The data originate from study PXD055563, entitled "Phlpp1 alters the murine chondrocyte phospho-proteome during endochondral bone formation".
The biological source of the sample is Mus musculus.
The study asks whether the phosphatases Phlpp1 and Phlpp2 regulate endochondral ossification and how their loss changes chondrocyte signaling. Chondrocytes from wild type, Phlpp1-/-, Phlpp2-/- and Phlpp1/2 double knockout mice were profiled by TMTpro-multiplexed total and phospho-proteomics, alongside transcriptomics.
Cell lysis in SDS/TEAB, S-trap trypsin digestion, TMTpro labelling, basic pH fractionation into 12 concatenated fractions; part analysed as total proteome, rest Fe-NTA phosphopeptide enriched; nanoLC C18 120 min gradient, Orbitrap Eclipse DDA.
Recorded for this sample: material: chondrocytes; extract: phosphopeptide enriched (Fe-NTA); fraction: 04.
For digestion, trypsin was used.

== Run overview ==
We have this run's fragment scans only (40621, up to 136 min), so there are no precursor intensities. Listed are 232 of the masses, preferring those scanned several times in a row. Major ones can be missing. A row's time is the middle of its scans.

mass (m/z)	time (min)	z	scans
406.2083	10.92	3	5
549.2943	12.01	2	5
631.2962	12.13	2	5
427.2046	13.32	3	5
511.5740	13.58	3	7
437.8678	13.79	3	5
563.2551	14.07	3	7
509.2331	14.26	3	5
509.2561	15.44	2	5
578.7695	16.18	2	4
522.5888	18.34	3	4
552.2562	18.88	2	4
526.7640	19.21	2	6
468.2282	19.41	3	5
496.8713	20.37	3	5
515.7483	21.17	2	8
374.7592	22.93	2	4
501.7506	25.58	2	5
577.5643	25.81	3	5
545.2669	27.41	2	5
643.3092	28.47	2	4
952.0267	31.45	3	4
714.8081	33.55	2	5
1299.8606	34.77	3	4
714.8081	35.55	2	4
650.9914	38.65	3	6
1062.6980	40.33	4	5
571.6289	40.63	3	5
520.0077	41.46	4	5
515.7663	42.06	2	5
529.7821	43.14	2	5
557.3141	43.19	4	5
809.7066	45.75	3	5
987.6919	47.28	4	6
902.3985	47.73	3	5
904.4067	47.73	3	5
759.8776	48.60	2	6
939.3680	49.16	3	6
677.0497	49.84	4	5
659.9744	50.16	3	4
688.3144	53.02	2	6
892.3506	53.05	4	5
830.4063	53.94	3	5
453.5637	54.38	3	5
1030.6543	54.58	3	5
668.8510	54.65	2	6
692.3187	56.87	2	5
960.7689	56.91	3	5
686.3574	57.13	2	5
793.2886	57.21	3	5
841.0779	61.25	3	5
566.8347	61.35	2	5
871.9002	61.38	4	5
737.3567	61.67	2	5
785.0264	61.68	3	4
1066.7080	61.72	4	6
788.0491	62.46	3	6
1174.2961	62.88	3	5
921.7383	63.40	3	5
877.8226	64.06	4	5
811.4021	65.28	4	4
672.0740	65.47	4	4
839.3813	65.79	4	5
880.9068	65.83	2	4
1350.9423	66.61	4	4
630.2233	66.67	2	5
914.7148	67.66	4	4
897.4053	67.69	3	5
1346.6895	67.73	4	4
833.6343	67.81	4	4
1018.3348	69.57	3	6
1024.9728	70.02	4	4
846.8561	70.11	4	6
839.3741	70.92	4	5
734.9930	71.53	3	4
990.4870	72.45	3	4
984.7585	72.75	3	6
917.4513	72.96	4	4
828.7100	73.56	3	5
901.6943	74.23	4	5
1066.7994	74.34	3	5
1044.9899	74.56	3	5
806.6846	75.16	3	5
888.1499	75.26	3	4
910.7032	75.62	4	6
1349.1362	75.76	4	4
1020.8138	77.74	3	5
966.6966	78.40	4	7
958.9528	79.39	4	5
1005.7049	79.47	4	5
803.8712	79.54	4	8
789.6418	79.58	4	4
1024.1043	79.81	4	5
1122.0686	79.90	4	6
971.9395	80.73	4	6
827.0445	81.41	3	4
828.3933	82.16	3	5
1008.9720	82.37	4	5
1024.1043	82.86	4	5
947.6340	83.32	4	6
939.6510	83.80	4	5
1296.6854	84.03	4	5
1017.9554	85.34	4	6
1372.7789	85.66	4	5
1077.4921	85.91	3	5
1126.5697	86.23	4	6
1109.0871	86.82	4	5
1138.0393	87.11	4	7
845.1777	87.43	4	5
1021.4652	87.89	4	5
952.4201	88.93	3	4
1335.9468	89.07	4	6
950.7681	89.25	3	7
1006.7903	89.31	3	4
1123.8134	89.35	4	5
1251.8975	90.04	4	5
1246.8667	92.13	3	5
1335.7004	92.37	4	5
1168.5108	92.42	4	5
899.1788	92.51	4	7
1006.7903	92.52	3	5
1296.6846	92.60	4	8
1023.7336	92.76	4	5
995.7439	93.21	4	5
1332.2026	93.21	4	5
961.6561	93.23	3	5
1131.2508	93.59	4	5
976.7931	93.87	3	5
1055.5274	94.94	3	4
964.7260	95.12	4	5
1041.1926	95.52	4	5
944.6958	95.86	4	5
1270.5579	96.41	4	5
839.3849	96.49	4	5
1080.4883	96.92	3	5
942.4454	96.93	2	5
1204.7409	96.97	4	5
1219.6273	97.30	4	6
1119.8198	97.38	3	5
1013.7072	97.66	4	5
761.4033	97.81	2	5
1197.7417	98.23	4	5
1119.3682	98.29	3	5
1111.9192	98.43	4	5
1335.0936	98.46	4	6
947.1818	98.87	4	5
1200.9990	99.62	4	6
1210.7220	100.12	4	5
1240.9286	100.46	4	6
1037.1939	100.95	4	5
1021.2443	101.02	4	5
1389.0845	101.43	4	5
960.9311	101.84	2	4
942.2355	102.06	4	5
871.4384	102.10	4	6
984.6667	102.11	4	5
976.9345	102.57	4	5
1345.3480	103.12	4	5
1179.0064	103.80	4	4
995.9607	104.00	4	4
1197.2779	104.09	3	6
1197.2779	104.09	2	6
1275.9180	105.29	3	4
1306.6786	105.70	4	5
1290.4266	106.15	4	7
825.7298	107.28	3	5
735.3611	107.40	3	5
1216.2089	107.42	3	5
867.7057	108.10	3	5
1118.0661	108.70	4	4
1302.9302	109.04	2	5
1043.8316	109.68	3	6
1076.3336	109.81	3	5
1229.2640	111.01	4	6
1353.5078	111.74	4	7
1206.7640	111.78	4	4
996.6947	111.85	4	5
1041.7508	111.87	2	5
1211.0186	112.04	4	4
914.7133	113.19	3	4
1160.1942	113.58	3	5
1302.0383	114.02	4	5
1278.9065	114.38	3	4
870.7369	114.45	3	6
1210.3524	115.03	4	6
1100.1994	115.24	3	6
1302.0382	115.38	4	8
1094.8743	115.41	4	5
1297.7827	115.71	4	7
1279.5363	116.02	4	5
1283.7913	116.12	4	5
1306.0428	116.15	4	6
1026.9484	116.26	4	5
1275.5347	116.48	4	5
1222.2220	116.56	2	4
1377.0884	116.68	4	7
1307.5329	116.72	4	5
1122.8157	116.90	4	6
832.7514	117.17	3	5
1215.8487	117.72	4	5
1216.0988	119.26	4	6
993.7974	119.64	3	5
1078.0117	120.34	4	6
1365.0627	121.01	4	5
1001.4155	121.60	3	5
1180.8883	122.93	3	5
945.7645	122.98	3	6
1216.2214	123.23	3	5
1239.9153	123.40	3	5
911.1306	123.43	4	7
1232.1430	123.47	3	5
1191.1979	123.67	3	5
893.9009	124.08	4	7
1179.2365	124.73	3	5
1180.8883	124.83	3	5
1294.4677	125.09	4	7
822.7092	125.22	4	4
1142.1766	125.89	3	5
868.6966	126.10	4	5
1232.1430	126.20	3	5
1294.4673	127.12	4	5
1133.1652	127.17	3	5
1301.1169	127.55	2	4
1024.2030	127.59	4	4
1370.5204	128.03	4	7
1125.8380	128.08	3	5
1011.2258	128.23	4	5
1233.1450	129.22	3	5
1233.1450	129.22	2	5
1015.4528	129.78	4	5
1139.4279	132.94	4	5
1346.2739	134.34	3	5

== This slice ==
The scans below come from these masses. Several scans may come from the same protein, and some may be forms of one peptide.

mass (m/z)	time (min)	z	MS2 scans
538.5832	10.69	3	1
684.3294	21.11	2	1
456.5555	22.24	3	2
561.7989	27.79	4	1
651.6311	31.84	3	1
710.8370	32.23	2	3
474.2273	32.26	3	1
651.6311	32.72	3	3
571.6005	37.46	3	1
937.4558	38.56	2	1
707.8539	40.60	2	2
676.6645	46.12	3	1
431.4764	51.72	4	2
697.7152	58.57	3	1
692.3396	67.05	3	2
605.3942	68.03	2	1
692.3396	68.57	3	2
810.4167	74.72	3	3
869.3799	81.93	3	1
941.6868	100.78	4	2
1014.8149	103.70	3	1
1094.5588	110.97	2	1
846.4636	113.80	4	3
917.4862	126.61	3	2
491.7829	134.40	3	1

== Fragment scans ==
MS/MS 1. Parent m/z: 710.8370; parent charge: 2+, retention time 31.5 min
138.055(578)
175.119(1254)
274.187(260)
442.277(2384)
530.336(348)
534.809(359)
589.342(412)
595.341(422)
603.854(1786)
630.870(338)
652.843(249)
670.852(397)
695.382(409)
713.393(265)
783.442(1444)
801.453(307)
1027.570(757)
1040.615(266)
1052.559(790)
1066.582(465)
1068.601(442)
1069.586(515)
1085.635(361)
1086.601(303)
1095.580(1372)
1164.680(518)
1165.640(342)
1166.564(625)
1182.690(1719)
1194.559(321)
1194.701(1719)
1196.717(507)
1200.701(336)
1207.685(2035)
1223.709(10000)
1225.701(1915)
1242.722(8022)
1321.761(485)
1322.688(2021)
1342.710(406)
Fragment matches:
y1 175.119
y2 274.187
y4 442.277
b2-H3PO4 530.336
y7-H3PO4 695.382
First choice: [TMTpro]-S[Phospho]RPSS[Phospho]PAVR (prob. 0.75) or [TMTpro]-S[Phospho]RPS[Phospho]SPAVR (prob. 0.10)

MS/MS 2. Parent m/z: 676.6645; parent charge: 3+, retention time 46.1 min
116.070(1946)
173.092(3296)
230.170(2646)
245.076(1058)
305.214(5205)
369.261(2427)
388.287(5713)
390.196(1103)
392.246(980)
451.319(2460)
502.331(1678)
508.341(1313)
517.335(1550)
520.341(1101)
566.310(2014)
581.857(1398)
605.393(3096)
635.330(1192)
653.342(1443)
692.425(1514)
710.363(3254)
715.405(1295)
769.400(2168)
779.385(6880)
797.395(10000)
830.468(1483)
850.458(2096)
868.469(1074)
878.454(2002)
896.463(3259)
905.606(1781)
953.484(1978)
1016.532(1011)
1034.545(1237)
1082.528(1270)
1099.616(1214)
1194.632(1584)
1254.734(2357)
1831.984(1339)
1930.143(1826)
Fragment matches:
y1 116.070
y2 173.092
tag ion 305.214
b1 392.246
int(SK[TMTpro]-H2O) 502.331
int(SK[TMTpro]) 520.341
b3 566.310
y3 605.393
b4-H2O 635.330
b4 653.342
y4 692.425
b5 710.363
a6 769.400
b6-H2O 779.385
b6 797.395
a7 868.469
b7-H2O 878.454
b7 896.463
b8 953.484
y8-H3PO4 1034.545
b9 1082.528
First choice: [TMTpro]-SSSSGSVGESS[Phospho]SK[TMTpro]GP (prob. 0.45) or [TMTpro]-SSSSGSVGES[Phospho]SSK[TMTpro]GP (prob. 0.45) or [TMTpro]-SSSSGSVGESSS[Phospho]K[TMTpro]GP (prob. 0.05)

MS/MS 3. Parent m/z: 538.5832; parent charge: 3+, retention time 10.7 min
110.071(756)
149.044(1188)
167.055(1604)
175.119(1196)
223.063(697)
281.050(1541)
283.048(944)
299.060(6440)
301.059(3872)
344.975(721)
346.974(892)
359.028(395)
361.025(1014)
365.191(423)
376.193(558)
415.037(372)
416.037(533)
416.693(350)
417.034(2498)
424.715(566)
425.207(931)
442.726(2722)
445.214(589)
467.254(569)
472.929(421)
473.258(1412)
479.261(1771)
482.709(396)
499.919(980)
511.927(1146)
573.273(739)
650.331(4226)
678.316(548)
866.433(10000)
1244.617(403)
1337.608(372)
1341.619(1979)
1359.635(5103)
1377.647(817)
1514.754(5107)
Fragment matches:
H immonium 110.071
y1 175.119
y7-H3PO4 2+ 365.191
y4 376.193
y5-H3PO4 445.214
y8 2+ 482.709
y6-H3PO4 573.273
b3 650.331
y8-H3PO4 866.433
First choice: [TMTpro]-TEDHRQS[Phospho]GSGR (prob. 0.90)

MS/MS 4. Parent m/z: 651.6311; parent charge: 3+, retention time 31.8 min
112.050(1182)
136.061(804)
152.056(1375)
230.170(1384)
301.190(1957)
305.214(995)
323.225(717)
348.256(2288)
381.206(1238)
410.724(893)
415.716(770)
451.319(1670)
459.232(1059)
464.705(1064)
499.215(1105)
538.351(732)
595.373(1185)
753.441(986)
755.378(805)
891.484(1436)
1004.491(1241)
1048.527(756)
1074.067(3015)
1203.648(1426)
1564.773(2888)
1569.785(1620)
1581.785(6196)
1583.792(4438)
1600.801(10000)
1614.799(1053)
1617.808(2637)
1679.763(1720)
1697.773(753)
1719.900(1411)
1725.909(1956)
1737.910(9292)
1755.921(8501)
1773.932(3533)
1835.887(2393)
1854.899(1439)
Fragment matches:
b3-H3PO4 2+ 301.190
tag ion 305.214
b4-H3PO4 2+ 381.206
y1 451.319
b5-H3PO4 2+ 464.705
y2 538.351
y3 595.373
y5 753.441
First choice: [TMTpro]-RAS[Phospho]C[Carbamidomethyl]S[Phospho]SSTGGSK[TMTpro] (prob. 0.80) or [TMTpro]-RAS[Phospho]C[Carbamidomethyl]SSS[Phospho]TGGSK[TMTpro] (prob. 0.05) or other (prob. 0.15)

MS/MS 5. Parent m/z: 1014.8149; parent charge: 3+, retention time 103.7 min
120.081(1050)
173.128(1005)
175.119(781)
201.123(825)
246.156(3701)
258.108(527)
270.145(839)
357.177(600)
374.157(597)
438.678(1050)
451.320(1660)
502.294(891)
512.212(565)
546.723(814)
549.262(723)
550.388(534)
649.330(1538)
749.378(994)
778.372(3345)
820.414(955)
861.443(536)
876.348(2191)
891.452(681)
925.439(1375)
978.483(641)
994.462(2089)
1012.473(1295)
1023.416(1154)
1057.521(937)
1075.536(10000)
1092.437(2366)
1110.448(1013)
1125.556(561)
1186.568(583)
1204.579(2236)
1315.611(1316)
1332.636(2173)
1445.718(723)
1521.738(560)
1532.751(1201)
Fragment matches:
F immonium 120.081
int(SI-CO) 173.128
y1 175.119
int(SI) 201.123
y2 246.156
int(QE) 258.108
b2-H3PO4 502.294
y5 549.262
b3-H3PO4 649.330
y7 749.378
b4-H3PO4 778.372
y8 820.414
b4 876.348
y9 891.452
b5-H3PO4 925.439
y10 978.483
b6-H3PO4 1012.473
b5 1023.416
y11-H2O 1057.521
y11 1075.536
b6-H2O 1092.437
b6 1110.448
b7-H3PO4 1125.556
y12-H2O 1186.568
y12 1204.579
y13-NH3 1315.611
y13 1332.636
y14 1445.718
y15 1532.751
First choice: [TMTpro]-S[Phospho]QM[Oxidation]EFSISSLSIQEPSAATVTSDAR (prob. 0.99)

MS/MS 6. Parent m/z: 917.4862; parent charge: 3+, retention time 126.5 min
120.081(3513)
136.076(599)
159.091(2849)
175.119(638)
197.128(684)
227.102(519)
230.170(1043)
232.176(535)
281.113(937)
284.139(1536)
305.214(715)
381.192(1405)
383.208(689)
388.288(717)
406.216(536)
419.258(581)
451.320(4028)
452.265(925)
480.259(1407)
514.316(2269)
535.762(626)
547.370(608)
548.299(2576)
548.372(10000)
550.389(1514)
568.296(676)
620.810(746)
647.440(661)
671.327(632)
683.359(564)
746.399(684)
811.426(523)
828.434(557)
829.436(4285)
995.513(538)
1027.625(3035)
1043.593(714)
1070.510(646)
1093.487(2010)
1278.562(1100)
Fragment matches:
W immonium 159.091
int(VP) 197.128
int(EP) 227.102
int(PW) 284.139
tag ion 305.214
int(PPW) 381.192
int(PWV) 383.208
b1 419.258
y1 451.320
int(PPWV) 480.259
y6 2+ 514.316
b2 548.299
y2 548.372
y3 647.440
b4 746.399
b5-H3PO4 829.436
y6 1027.625
b7-H2O 1093.487
First choice: [TMTpro]-NEPTT[Phospho]PSWLAEIPPWVPK[TMTpro] (prob. 0.85) or other (prob. 0.15)

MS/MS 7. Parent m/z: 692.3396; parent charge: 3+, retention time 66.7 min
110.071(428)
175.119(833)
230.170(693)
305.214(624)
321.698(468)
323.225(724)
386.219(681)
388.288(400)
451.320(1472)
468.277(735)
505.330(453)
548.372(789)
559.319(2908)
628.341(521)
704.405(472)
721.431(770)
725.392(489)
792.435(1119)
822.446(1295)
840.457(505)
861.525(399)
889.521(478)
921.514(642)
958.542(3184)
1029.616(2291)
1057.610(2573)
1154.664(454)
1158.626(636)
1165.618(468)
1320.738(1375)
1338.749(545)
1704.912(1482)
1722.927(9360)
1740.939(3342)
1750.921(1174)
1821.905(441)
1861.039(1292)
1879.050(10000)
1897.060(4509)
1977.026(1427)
Fragment matches:
y1 175.119
tag ion 305.214
b1 468.277
y5 559.319
y6-H3PO4 628.341
b3-NH3 704.405
b3 721.431
y7-H3PO4 725.392
y8-H3PO4 822.446
a5 861.525
b5 889.521
y9-H3PO4 921.514
b6-H3PO4 958.542
b7-H3PO4 1057.610
b8-H3PO4 1154.664
First choice: [TMTpro]-YPRPAS[Phospho]VPPS[Phospho]PSLSR (prob. 0.95)

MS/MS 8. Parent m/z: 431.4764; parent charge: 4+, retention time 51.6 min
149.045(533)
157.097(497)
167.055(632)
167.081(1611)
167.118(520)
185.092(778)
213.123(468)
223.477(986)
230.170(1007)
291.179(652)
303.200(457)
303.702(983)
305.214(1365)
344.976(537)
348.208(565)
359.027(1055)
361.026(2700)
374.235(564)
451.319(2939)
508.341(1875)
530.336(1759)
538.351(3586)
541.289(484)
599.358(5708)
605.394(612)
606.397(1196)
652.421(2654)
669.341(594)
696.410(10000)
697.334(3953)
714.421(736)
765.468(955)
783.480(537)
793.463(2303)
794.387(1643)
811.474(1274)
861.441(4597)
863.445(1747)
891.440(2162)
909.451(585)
Fragment matches:
tag ion 305.214
y1 451.319
b2-H3PO4 530.336
y2 538.351
b3-H3PO4 697.334
b4-H3PO4 794.387
b5-H3PO4 891.440
First choice: [TMTpro]-S[Phospho]RS[Phospho]PPPVSK[TMTpro] (prob. 0.98)

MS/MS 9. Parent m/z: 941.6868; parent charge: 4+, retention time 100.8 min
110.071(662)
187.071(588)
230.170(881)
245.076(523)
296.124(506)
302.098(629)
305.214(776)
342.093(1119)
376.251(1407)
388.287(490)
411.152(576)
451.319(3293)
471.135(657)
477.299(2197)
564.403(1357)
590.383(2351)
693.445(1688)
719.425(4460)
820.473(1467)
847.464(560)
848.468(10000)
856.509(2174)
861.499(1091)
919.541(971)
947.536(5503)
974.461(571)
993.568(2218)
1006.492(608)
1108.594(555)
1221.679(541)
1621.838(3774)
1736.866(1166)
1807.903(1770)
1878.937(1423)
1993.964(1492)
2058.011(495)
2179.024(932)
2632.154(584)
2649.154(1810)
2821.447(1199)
Fragment matches:
H immonium 110.071
int(EG) 187.071
int(ED) 245.076
int(DEG) 302.098
tag ion 305.214
b1 376.251
y1 451.319
b2 477.299
y2 564.403
b3 590.383
y3 693.445
b4 719.425
a5 820.473
b5 848.468
y4 856.509
a6 919.541
b6 947.536
y5 993.568
y6 1108.594
y7 1221.679
y11 1621.838
y12 1736.866
y13 1807.903
y14 1878.937
y15 1993.964
First choice: [TMTpro]-ATIEEVPS[Phospho]EDEGEDAADGVEDLDHYELK[TMTpro] (prob. 0.99)

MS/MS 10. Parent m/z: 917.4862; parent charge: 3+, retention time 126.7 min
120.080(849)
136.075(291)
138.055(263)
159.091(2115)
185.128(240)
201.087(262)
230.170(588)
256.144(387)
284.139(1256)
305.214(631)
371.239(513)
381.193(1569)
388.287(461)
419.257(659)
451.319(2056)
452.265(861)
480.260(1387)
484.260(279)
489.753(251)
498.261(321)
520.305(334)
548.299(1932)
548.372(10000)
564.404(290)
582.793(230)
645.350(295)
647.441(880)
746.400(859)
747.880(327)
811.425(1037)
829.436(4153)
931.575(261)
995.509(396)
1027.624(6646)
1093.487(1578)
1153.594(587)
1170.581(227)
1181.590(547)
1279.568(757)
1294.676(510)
The same precursor as scan 6 and at about the same time. The peaks in common include that scan's b1, b2, b4, y1, y2, y3 and y6.
Fragment matches:
W immonium 159.091
int(LA) 185.128
int(AE) 201.087
int(PW-CO) 256.144
int(PW) 284.139
tag ion 305.214
int(PPW) 381.193
b1 419.257
y1 451.319
int(PPWV) 480.260
a2 520.305
b2 548.299
y2 548.372
b3 645.350
y3 647.441
b4 746.400
b5-H3PO4 829.436
y6 1027.624
b7-H2O 1093.487
b8-H2O 1279.568
First choice: [TMTpro]-NEPTT[Phospho]PSWLAEIPPWVPK[TMTpro] (prob. 0.98)

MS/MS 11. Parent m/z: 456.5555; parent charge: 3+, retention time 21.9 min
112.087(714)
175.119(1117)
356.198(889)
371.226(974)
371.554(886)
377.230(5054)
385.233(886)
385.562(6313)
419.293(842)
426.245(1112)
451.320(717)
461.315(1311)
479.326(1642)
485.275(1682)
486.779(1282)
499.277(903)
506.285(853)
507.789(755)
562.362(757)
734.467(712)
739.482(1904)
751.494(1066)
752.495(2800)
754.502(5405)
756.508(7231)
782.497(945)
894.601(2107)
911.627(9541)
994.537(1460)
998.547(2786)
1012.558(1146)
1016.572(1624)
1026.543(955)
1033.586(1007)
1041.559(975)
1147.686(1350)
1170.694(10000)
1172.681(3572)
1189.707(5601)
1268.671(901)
Fragment matches:
R-NH3 immonium 112.087
y1 175.119
b1 461.315
a2 562.362
a5 998.547
b5 1026.543
First choice: [TMTpro]-RERS[Phospho]LS[Phospho]R (prob. 0.90)

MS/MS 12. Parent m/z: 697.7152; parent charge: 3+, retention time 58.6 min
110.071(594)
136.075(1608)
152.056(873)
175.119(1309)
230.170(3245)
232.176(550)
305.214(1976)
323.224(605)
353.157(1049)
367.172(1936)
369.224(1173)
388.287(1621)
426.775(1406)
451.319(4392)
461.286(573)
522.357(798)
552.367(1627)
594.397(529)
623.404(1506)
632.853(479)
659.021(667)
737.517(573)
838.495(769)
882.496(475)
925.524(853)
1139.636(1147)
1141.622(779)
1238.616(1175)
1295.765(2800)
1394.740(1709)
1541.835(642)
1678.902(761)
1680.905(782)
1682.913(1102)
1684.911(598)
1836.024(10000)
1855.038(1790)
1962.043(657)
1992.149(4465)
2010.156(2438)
Fragment matches:
tag ion 305.214
b2 2+ 426.775
y1 451.319
b3-H3PO4 2+ 461.286
y2 552.367
y3 623.404
b1 737.517
y5 838.495
y6 925.524
y8-H3PO4 1141.622
First choice: [TMTpro]-K[TMTpro]DS[Phospho]FSSQATK[TMTpro] (prob. 0.99)

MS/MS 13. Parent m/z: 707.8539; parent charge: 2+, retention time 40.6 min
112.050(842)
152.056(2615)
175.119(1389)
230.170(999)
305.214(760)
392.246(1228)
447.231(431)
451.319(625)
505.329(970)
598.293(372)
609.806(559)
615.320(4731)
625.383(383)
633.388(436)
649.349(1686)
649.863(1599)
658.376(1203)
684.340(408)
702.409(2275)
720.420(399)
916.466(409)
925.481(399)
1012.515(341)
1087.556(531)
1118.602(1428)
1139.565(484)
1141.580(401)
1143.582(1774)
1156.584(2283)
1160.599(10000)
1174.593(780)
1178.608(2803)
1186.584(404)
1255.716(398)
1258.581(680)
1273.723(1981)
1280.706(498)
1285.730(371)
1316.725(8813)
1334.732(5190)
Fragment matches:
y1 175.119
tag ion 305.214
b1 392.246
y4 447.231
b2 505.329
y6-NH3 598.293
y6 615.320
b3 633.388
y7-H3PO4 684.340
b4-H3PO4 702.409
y9-H3PO4 925.481
First choice: [TMTpro]-SLQS[Phospho]PAANSR (prob. 0.99)

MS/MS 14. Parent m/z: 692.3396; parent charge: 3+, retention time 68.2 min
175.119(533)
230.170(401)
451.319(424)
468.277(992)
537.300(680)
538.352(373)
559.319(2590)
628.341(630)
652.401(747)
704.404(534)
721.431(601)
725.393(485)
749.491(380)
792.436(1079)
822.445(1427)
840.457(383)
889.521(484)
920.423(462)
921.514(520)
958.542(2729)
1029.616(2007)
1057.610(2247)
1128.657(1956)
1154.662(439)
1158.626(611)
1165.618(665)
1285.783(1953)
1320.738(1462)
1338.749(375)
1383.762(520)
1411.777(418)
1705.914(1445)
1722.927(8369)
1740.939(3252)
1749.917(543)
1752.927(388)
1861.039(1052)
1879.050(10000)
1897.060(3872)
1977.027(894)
The same precursor as scan 7. Recurring here: that scan's b1, b3, b5, y1 and y5.
Fragment matches:
y1 175.119
b1 468.277
y5 559.319
y6-H3PO4 628.341
b3-NH3 704.404
b3 721.431
y7-H3PO4 725.393
y8-H3PO4 822.445
b5 889.521
y8 920.423
y9-H3PO4 921.514
b6-H3PO4 958.542
b7-H3PO4 1057.610
b8-H3PO4 1154.662
First choice: [TMTpro]-YPRPAS[Phospho]VPPS[Phospho]PSLSR (prob. 0.90)

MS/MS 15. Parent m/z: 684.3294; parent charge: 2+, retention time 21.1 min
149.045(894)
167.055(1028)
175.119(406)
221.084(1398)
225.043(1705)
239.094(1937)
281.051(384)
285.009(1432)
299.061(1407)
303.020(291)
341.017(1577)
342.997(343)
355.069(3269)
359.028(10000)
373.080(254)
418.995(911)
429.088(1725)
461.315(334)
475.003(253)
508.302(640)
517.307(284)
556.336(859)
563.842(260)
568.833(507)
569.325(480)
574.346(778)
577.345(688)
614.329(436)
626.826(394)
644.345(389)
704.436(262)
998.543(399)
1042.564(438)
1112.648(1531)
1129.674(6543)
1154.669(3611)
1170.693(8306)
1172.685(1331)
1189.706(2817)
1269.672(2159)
Fragment matches:
y1 175.119
b1 461.315
First choice: [TMTpro]-RERS[Phospho]LS[Phospho]R (prob. 0.90)

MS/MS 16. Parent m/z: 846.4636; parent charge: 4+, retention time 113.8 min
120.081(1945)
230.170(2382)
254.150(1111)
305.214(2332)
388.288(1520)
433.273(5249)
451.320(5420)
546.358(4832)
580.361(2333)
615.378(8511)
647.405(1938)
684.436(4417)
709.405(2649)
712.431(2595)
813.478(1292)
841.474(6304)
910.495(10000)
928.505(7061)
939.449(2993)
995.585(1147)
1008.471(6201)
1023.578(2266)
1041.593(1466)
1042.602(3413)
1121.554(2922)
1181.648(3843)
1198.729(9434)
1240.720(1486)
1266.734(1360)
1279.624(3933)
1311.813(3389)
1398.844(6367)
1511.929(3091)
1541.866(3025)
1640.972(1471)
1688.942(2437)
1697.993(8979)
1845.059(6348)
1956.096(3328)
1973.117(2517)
Fragment matches:
F immonium 120.081
tag ion 305.214
b1 433.273
y1 451.320
b2 546.358
y2 580.361
b3-H3PO4 615.378
y6-H2O 2+ 647.405
y3 709.405
b4-H3PO4 712.431
b5-H3PO4 841.474
b6-H3PO4 928.505
b5 939.449
b6-H2O 1008.471
b7-H3PO4 1041.593
b7-H2O 1121.554
y5 1198.729
b9-H2O 1279.624
y6 1311.813
y7 1398.844
y8 1511.929
y9 1640.972
y10 1697.993
y11 1845.059
y12-NH3 1956.096
y12 1973.117
First choice: [TMTpro]-QLS[Phospho]PESLGTLQFGELSLGK[TMTpro]EEK[TMTpro] (prob. 0.99)

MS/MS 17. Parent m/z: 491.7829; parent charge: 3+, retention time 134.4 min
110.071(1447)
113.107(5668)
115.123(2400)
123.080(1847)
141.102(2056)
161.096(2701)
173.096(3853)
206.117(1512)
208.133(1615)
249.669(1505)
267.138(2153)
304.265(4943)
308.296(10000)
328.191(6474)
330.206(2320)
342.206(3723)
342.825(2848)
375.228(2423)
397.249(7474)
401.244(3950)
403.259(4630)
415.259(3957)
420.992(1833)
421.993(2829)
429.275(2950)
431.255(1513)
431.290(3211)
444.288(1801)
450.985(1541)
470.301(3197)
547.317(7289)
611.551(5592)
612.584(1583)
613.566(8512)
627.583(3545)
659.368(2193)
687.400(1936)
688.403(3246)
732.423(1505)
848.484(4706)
Fragment matches: -
First choice: no reliable match

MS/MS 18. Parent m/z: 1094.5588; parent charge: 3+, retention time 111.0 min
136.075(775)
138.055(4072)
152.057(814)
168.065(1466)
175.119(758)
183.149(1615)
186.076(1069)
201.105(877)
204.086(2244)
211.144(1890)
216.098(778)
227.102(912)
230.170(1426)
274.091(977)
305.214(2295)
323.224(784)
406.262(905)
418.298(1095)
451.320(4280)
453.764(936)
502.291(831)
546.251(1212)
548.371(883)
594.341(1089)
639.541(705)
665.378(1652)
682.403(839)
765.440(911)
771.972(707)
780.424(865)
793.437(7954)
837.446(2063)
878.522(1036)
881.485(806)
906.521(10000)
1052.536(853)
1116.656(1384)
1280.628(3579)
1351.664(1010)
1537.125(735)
Fragment matches:
int(LP-CO) 183.149
int(LP) 211.144
int(NT) 216.098
tag ion 305.214
b1 406.262
y1 451.320
b3 594.341
b4 665.378
a5 765.440
y4-H3PO4 780.424
b5 793.437
y5-H3PO4 837.446
a6 878.522
b6 906.521
y7-H3PO4 1052.536
b8 1116.656
y9-H3PO4 1280.628
y10-H3PO4 1351.664
First choice: [TMTpro]-TSTAQLPLLSNTDAIAPMSQGS[Phospho]MEK[TMTpro] with an M+2 precursor (prob. 0.99)

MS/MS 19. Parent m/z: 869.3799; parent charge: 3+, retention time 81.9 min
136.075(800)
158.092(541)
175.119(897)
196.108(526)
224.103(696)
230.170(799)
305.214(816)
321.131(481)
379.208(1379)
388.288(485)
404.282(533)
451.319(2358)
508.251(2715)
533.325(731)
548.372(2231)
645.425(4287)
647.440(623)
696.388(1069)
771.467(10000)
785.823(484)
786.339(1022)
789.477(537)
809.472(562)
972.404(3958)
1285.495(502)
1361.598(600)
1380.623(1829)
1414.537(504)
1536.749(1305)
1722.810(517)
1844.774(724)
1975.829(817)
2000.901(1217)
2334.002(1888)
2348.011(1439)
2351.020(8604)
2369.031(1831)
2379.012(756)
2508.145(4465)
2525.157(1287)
Fragment matches:
Y immonium 136.075
y1-NH3 158.092
y1 175.119
tag ion 305.214
y3 379.208
b1 404.282
y4 508.251
b2 533.325
b3 696.388
y13-H3PO4 2+ 785.823
y6 786.339
b4 809.472
y8 972.404
y11-H3PO4 1285.495
y12-H3PO4 1414.537
b10-H3PO4 1536.749
b12-H3PO4 1722.810
y16-H3PO4 1975.829
b14-H3PO4 2000.901
First choice: [TMTpro]-VEYIEREES[Phospho]DGEYDEFGR (prob. 0.99)

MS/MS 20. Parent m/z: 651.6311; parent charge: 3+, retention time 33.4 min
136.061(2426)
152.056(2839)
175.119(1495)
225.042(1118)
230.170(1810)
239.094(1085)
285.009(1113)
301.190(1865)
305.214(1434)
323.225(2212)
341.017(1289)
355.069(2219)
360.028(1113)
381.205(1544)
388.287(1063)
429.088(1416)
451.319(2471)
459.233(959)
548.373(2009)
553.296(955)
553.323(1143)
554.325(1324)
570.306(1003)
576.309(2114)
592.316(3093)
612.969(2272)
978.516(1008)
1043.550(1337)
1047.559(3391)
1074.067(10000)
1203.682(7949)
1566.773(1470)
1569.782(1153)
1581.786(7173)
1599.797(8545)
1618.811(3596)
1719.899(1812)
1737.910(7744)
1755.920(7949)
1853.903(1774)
Fragment matches:
b3-H3PO4 2+ 301.190
tag ion 305.214
b4-H3PO4 2+ 381.205
y1 451.319
First choice: [TMTpro]-RAS[Phospho]C[Carbamidomethyl]SSSTGGS[Phospho]K[TMTpro] (prob. 0.35) or [TMTpro]-RAS[Phospho]C[Carbamidomethyl]SSS[Phospho]TGGSK[TMTpro] (prob. 0.15) or [TMTpro]-RAS[Phospho]C[Carbamidomethyl]SSST[Phospho]GGSK[TMTpro] (prob. 0.15) or [TMTpro]-RAS[Phospho]C[Carbamidomethyl]SS[Phospho]STGGSK[TMTpro] (prob. 0.10) or other (prob. 0.25)

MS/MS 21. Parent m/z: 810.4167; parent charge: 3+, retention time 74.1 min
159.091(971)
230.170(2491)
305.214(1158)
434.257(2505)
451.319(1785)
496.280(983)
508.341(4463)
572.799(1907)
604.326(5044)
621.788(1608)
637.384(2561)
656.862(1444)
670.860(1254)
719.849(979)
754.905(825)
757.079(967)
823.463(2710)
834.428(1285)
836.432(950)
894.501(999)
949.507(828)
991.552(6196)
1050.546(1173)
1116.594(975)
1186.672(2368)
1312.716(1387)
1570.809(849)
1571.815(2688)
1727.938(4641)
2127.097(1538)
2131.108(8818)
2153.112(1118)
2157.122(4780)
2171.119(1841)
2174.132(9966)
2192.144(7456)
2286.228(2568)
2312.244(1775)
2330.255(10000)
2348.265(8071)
Fragment matches:
W immonium 159.091
tag ion 305.214
b1 434.257
y1 451.319
y6 2+ 496.280
y2 508.341
b8-H3PO4 2+ 572.799
b3-H3PO4 604.326
b8 2+ 621.788
y3 637.384
b10-H3PO4 2+ 670.860
b10 2+ 719.849
b12-H3PO4 2+ 754.905
y4 823.463
y5 894.501
y15-H3PO4 2+ 949.507
y6 991.552
y13 1727.938
First choice: [TMTpro]-ETS[Phospho]PTRGEPVPAWEGK[TMTpro] (prob. 0.85) or [TMTpro]-ET[Phospho]SPTRGEPVPAWEGK[TMTpro] (prob. 0.10)

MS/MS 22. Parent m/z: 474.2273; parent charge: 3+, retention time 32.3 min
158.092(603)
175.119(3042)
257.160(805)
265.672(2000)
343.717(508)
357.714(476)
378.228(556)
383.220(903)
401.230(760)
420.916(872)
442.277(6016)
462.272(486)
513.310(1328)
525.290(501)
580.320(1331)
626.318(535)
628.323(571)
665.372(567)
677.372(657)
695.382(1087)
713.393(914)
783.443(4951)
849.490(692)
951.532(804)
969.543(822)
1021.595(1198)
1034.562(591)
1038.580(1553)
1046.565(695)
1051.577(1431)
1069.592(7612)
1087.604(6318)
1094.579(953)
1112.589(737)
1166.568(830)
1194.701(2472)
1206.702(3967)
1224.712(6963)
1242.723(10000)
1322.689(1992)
Fragment matches:
y1-NH3 158.092
y1 175.119
y2-NH3 257.160
b2-H3PO4 2+ 265.672
b4-H3PO4 2+ 357.714
y4 442.277
b2 628.323
y7-H3PO4 695.382
First choice: [TMTpro]-S[Phospho]RPSS[Phospho]PAVR (prob. 0.95)

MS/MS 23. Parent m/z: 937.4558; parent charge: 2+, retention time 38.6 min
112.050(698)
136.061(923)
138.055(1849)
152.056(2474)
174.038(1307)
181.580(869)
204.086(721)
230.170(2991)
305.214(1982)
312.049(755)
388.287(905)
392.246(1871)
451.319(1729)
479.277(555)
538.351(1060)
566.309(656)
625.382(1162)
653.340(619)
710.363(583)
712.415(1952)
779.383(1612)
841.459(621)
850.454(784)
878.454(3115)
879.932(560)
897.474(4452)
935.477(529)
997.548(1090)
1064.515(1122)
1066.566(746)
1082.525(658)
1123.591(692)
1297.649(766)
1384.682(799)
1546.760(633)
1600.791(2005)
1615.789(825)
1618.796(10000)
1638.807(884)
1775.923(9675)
Fragment matches:
tag ion 305.214
b1 392.246
y1 451.319
b2 479.277
y2 538.351
b3 566.309
y3 625.382
b4 653.340
b5 710.363
y4 712.415
b6-H3PO4 779.383
y5 841.459
b7-H3PO4 878.454
b8-H3PO4 935.477
y7 997.548
b9-H3PO4 1064.515
y8-H3PO4 1066.566
y9-H3PO4 1123.591
y11-H3PO4 1297.649
y12-H3PO4 1384.682
First choice: [TMTpro]-SSSSGS[Phospho]VGESSSK[TMTpro] (prob. 0.99)

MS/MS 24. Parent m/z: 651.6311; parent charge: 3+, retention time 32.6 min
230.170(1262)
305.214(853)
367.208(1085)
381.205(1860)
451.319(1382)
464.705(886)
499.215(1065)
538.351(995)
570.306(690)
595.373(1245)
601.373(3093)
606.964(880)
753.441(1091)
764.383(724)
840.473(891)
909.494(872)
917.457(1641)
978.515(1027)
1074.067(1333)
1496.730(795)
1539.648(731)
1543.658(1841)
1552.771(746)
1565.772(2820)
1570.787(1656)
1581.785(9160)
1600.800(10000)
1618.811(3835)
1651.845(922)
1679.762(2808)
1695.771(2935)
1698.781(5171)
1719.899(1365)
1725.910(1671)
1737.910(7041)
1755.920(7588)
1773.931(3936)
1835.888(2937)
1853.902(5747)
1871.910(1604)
Fragment matches:
tag ion 305.214
b4-H3PO4 2+ 381.205
y1 451.319
b5-H3PO4 2+ 464.705
y2 538.351
y3 595.373
b3-H3PO4 601.373
y5 753.441
y6 840.473
y7-H2O 909.494
First choice: [TMTpro]-RAS[Phospho]C[Carbamidomethyl]S[Phospho]SSTGGSK[TMTpro] (prob. 0.80) or [TMTpro]-RAS[Phospho]C[Carbamidomethyl]SS[Phospho]STGGSK[TMTpro] (prob. 0.05)

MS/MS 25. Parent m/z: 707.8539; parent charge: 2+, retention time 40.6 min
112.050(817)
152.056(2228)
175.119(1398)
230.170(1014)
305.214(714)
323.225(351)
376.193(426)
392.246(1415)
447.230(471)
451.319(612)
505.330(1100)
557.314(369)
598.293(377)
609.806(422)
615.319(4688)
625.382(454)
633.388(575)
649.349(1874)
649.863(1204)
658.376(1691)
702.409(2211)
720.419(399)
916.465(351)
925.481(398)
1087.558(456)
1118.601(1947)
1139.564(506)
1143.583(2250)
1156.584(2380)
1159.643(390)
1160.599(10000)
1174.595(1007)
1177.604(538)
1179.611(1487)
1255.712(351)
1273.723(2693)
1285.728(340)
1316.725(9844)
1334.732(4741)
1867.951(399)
Same precursor as scan 13 and at about the same time. The peaks in common include scan 13's b1, b2, b3, y1, y4 and y6.
Fragment matches:
y1 175.119
tag ion 305.214
y3 376.193
b1 392.246
y4 447.230
b2 505.330
y6-NH3 598.293
y6 615.319
b3 633.388
b4-H3PO4 702.409
y9-H3PO4 925.481
First choice: [TMTpro]-SLQS[Phospho]PAANSR (prob. 0.99)

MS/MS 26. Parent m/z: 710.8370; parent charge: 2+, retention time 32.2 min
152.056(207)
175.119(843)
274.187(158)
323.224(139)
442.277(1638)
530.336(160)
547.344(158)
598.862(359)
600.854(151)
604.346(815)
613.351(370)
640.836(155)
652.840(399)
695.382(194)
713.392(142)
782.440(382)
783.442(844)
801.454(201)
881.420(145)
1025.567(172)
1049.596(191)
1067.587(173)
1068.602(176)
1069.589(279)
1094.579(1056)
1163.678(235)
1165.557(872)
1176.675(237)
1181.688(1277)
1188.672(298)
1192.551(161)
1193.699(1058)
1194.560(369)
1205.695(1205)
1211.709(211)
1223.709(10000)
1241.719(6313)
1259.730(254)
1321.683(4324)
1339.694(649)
Fragment matches:
y1 175.119
y2 274.187
y4 442.277
b2-H3PO4 530.336
y7-H3PO4 695.382
b5-H3PO4 881.420
First choice: [TMTpro]-S[Phospho]RPSS[Phospho]PAVR (prob. 0.80) or [TMTpro]-S[Phospho]RPS[Phospho]SPAVR (prob. 0.10)

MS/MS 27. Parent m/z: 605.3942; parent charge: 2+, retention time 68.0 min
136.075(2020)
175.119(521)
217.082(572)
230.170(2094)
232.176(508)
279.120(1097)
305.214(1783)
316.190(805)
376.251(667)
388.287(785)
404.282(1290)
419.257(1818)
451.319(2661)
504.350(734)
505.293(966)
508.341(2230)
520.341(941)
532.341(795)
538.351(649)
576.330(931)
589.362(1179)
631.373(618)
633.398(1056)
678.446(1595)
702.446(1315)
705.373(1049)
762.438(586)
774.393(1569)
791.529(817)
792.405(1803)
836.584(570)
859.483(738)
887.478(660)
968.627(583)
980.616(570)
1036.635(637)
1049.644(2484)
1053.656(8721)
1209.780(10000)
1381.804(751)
Fragment matches:
tag ion 305.214
b1 376.251
y1 451.319
a3 504.350
y2 508.341
b3 532.341
b4 589.362
y4 678.446
b5 702.446
p 1209.780
First choice: [TMTpro]-AVGGLGK[TMTpro] (prob. 0.99)

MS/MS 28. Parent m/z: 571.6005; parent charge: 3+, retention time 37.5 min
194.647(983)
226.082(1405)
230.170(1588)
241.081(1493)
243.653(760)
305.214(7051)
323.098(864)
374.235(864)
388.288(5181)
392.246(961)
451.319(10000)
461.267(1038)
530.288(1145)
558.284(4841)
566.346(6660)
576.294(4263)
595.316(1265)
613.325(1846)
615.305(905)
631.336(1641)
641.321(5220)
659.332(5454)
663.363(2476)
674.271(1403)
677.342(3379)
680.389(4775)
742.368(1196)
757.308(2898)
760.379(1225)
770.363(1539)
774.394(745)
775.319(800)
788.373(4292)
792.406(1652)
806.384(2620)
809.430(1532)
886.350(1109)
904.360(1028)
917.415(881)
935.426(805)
Fragment matches:
tag ion 305.214
b1 392.246
y1 451.319
b2-H3PO4 461.267
y2 566.346
b3-H3PO4 576.294
y3-NH3 663.363
b3 674.271
b4-H3PO4 677.342
y3 680.389
b4-H2O 757.308
b4 775.319
y4-NH3 792.406
b5-H3PO4 806.384
y4 809.430
b5-H2O 886.350
b5 904.360
b6-H3PO4 935.426
First choice: [TMTpro]-SS[Phospho]DTEENDK[TMTpro] (prob. 0.90) or [TMTpro]-S[Phospho]SDTEENDK[TMTpro] (prob. 0.05)

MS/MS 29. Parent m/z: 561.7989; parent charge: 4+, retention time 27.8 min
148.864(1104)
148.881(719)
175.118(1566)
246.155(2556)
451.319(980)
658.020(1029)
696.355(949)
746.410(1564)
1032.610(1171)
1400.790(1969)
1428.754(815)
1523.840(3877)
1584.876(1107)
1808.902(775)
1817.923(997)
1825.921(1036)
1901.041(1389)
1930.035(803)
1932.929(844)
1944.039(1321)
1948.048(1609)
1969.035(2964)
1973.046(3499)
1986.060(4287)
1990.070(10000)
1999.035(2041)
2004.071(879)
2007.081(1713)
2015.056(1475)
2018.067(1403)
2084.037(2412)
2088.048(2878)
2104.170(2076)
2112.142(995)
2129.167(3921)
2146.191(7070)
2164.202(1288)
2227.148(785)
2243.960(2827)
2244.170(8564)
Fragment matches:
y1 175.118
y2 246.155
b4-H3PO4 746.410
y6 1032.610
y9 1400.790
b11-H3PO4 1901.041
b11 1999.035
p 2244.170
First choice: [TMTpro]-SRES[Phospho]PRDQK[TMTpro]PEAR (prob. 0.70) or [TMTpro]-S[Phospho]RESPRDQK[TMTpro]PEAR (prob. 0.20)

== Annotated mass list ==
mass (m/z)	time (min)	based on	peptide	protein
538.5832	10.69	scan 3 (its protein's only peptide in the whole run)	[TMTpro]-TEDHRQS[Phospho]GSGR	Anks1a (rests on one peptide)
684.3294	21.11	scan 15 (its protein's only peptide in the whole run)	[TMTpro]-RERS[Phospho]LS[Phospho]R	Ncbp3 (or a close relative) (rests on one peptide)
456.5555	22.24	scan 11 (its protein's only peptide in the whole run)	[TMTpro]-RERS[Phospho]LS[Phospho]R	Ncbp3 (or a close relative) (rests on one peptide)
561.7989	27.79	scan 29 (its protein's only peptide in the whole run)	[TMTpro]-SRES[Phospho]PRDQK[TMTpro]PEAR (site uncertain)	Dido1 (rests on one peptide)
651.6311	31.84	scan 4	[TMTpro]-RAS[Phospho]C[Carbamidomethyl]S[Phospho]SSTGGSK[TMTpro] (site uncertain)	Gys1
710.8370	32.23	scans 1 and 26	[TMTpro]-S[Phospho]RPSS[Phospho]PAVR (site uncertain)	Zranb2
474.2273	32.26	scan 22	[TMTpro]-S[Phospho]RPSS[Phospho]PAVR	Zranb2
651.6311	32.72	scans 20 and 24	[TMTpro]-RAS[Phospho]C[Carbamidomethyl]S[Phospho]SSTGGSK[TMTpro] (site uncertain)	Gys1
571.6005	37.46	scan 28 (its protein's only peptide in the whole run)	[TMTpro]-SS[Phospho]DTEENDK[TMTpro] (site uncertain)	Myc (rests on one peptide)
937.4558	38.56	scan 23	[TMTpro]-SSSSGS[Phospho]VGESSSK[TMTpro]	KRT10 of Homo sapiens (or a close relative), a contaminant
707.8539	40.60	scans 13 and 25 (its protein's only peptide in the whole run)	[TMTpro]-SLQS[Phospho]PAANSR	Ercc6l (rests on one peptide)
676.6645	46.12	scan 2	[TMTpro]-SSSSGSVGESS[Phospho]SK[TMTpro]GP (site uncertain)	KRT10 of Homo sapiens (or a close relative), a contaminant
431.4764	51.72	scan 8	[TMTpro]-S[Phospho]RS[Phospho]PPPVSK[TMTpro]	Srsf2
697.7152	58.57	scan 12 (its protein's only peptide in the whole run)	[TMTpro]-K[TMTpro]DS[Phospho]FSSQATK[TMTpro]	Wdr91 (rests on one peptide)
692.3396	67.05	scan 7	[TMTpro]-YPRPAS[Phospho]VPPS[Phospho]PSLSR	Gys1
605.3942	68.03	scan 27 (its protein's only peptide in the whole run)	[TMTpro]-AVGGLGK[TMTpro]	DCD of Homo sapiens, a contaminant (rests on one peptide)
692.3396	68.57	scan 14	[TMTpro]-YPRPAS[Phospho]VPPS[Phospho]PSLSR	Gys1
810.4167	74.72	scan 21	[TMTpro]-ETS[Phospho]PTRGEPVPAWEGK[TMTpro] (site uncertain)	Map1a
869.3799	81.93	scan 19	[TMTpro]-VEYIEREES[Phospho]DGEYDEFGR	Zranb2
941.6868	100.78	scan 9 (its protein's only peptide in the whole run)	[TMTpro]-ATIEEVPS[Phospho]EDEGEDAADGVEDLDHYELK[TMTpro]	Expressed sequence AA414768 (A0ABJ3HP67) (rests on one peptide)
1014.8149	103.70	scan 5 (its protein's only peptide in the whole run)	[TMTpro]-S[Phospho]QM[Oxidation]EFSISSLSIQEPSAATVTSDAR	Uncharacterized protein C1orf198 homolog (Q8C3W1) (rests on one peptide)
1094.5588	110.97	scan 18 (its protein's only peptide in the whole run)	[TMTpro]-TSTAQLPLLSNTDAIAPMSQGS[Phospho]MEK[TMTpro] with an M+2 precursor	Anks1a (rests on one peptide)
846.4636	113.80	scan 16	[TMTpro]-QLS[Phospho]PESLGTLQFGELSLGK[TMTpro]EEK[TMTpro]	Map1a
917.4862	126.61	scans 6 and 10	[TMTpro]-NEPTT[Phospho]PSWLAEIPPWVPK[TMTpro]	Map1a
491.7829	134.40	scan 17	unassigned	-

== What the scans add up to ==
- Scans 1, 19, 22 and 26: 2 peptides of Zinc finger Ran-binding domain-containing protein 2 (Zranb2, Q9R020). These scans cover residues 112-129 and 290-298 of its 330 residues.
- Scans 2 and 23: 2 peptides of Keratin, type I cytoskeletal 10 (KRT10, P13645, Homo sapiens), a common contaminant. These scans cover residues 568-582 of its 584 residues.
- Scans 3 and 18: 2 peptides of Ankyrin repeat and SAM domain-containing protein 1A (Anks1a, P59672). These scans cover residues 335-359 and 490-500 of its 1150 residues.
- Scans 4, 7, 14 and 24: 2 peptides of Glycogen [starch] synthase, muscle (Gys1, Q9Z1E4). These scans cover residues 636-650 and 696-707 of its 738 residues. Scan 20 may belong here too.
- Scans 6, 10, 16 and 21: 3 peptides of Microtubule-associated protein 1A (Map1a, Q9QYR6). These scans cover residues 1203-1224, 1632-1647 and 1802-1819 of its 2776 residues.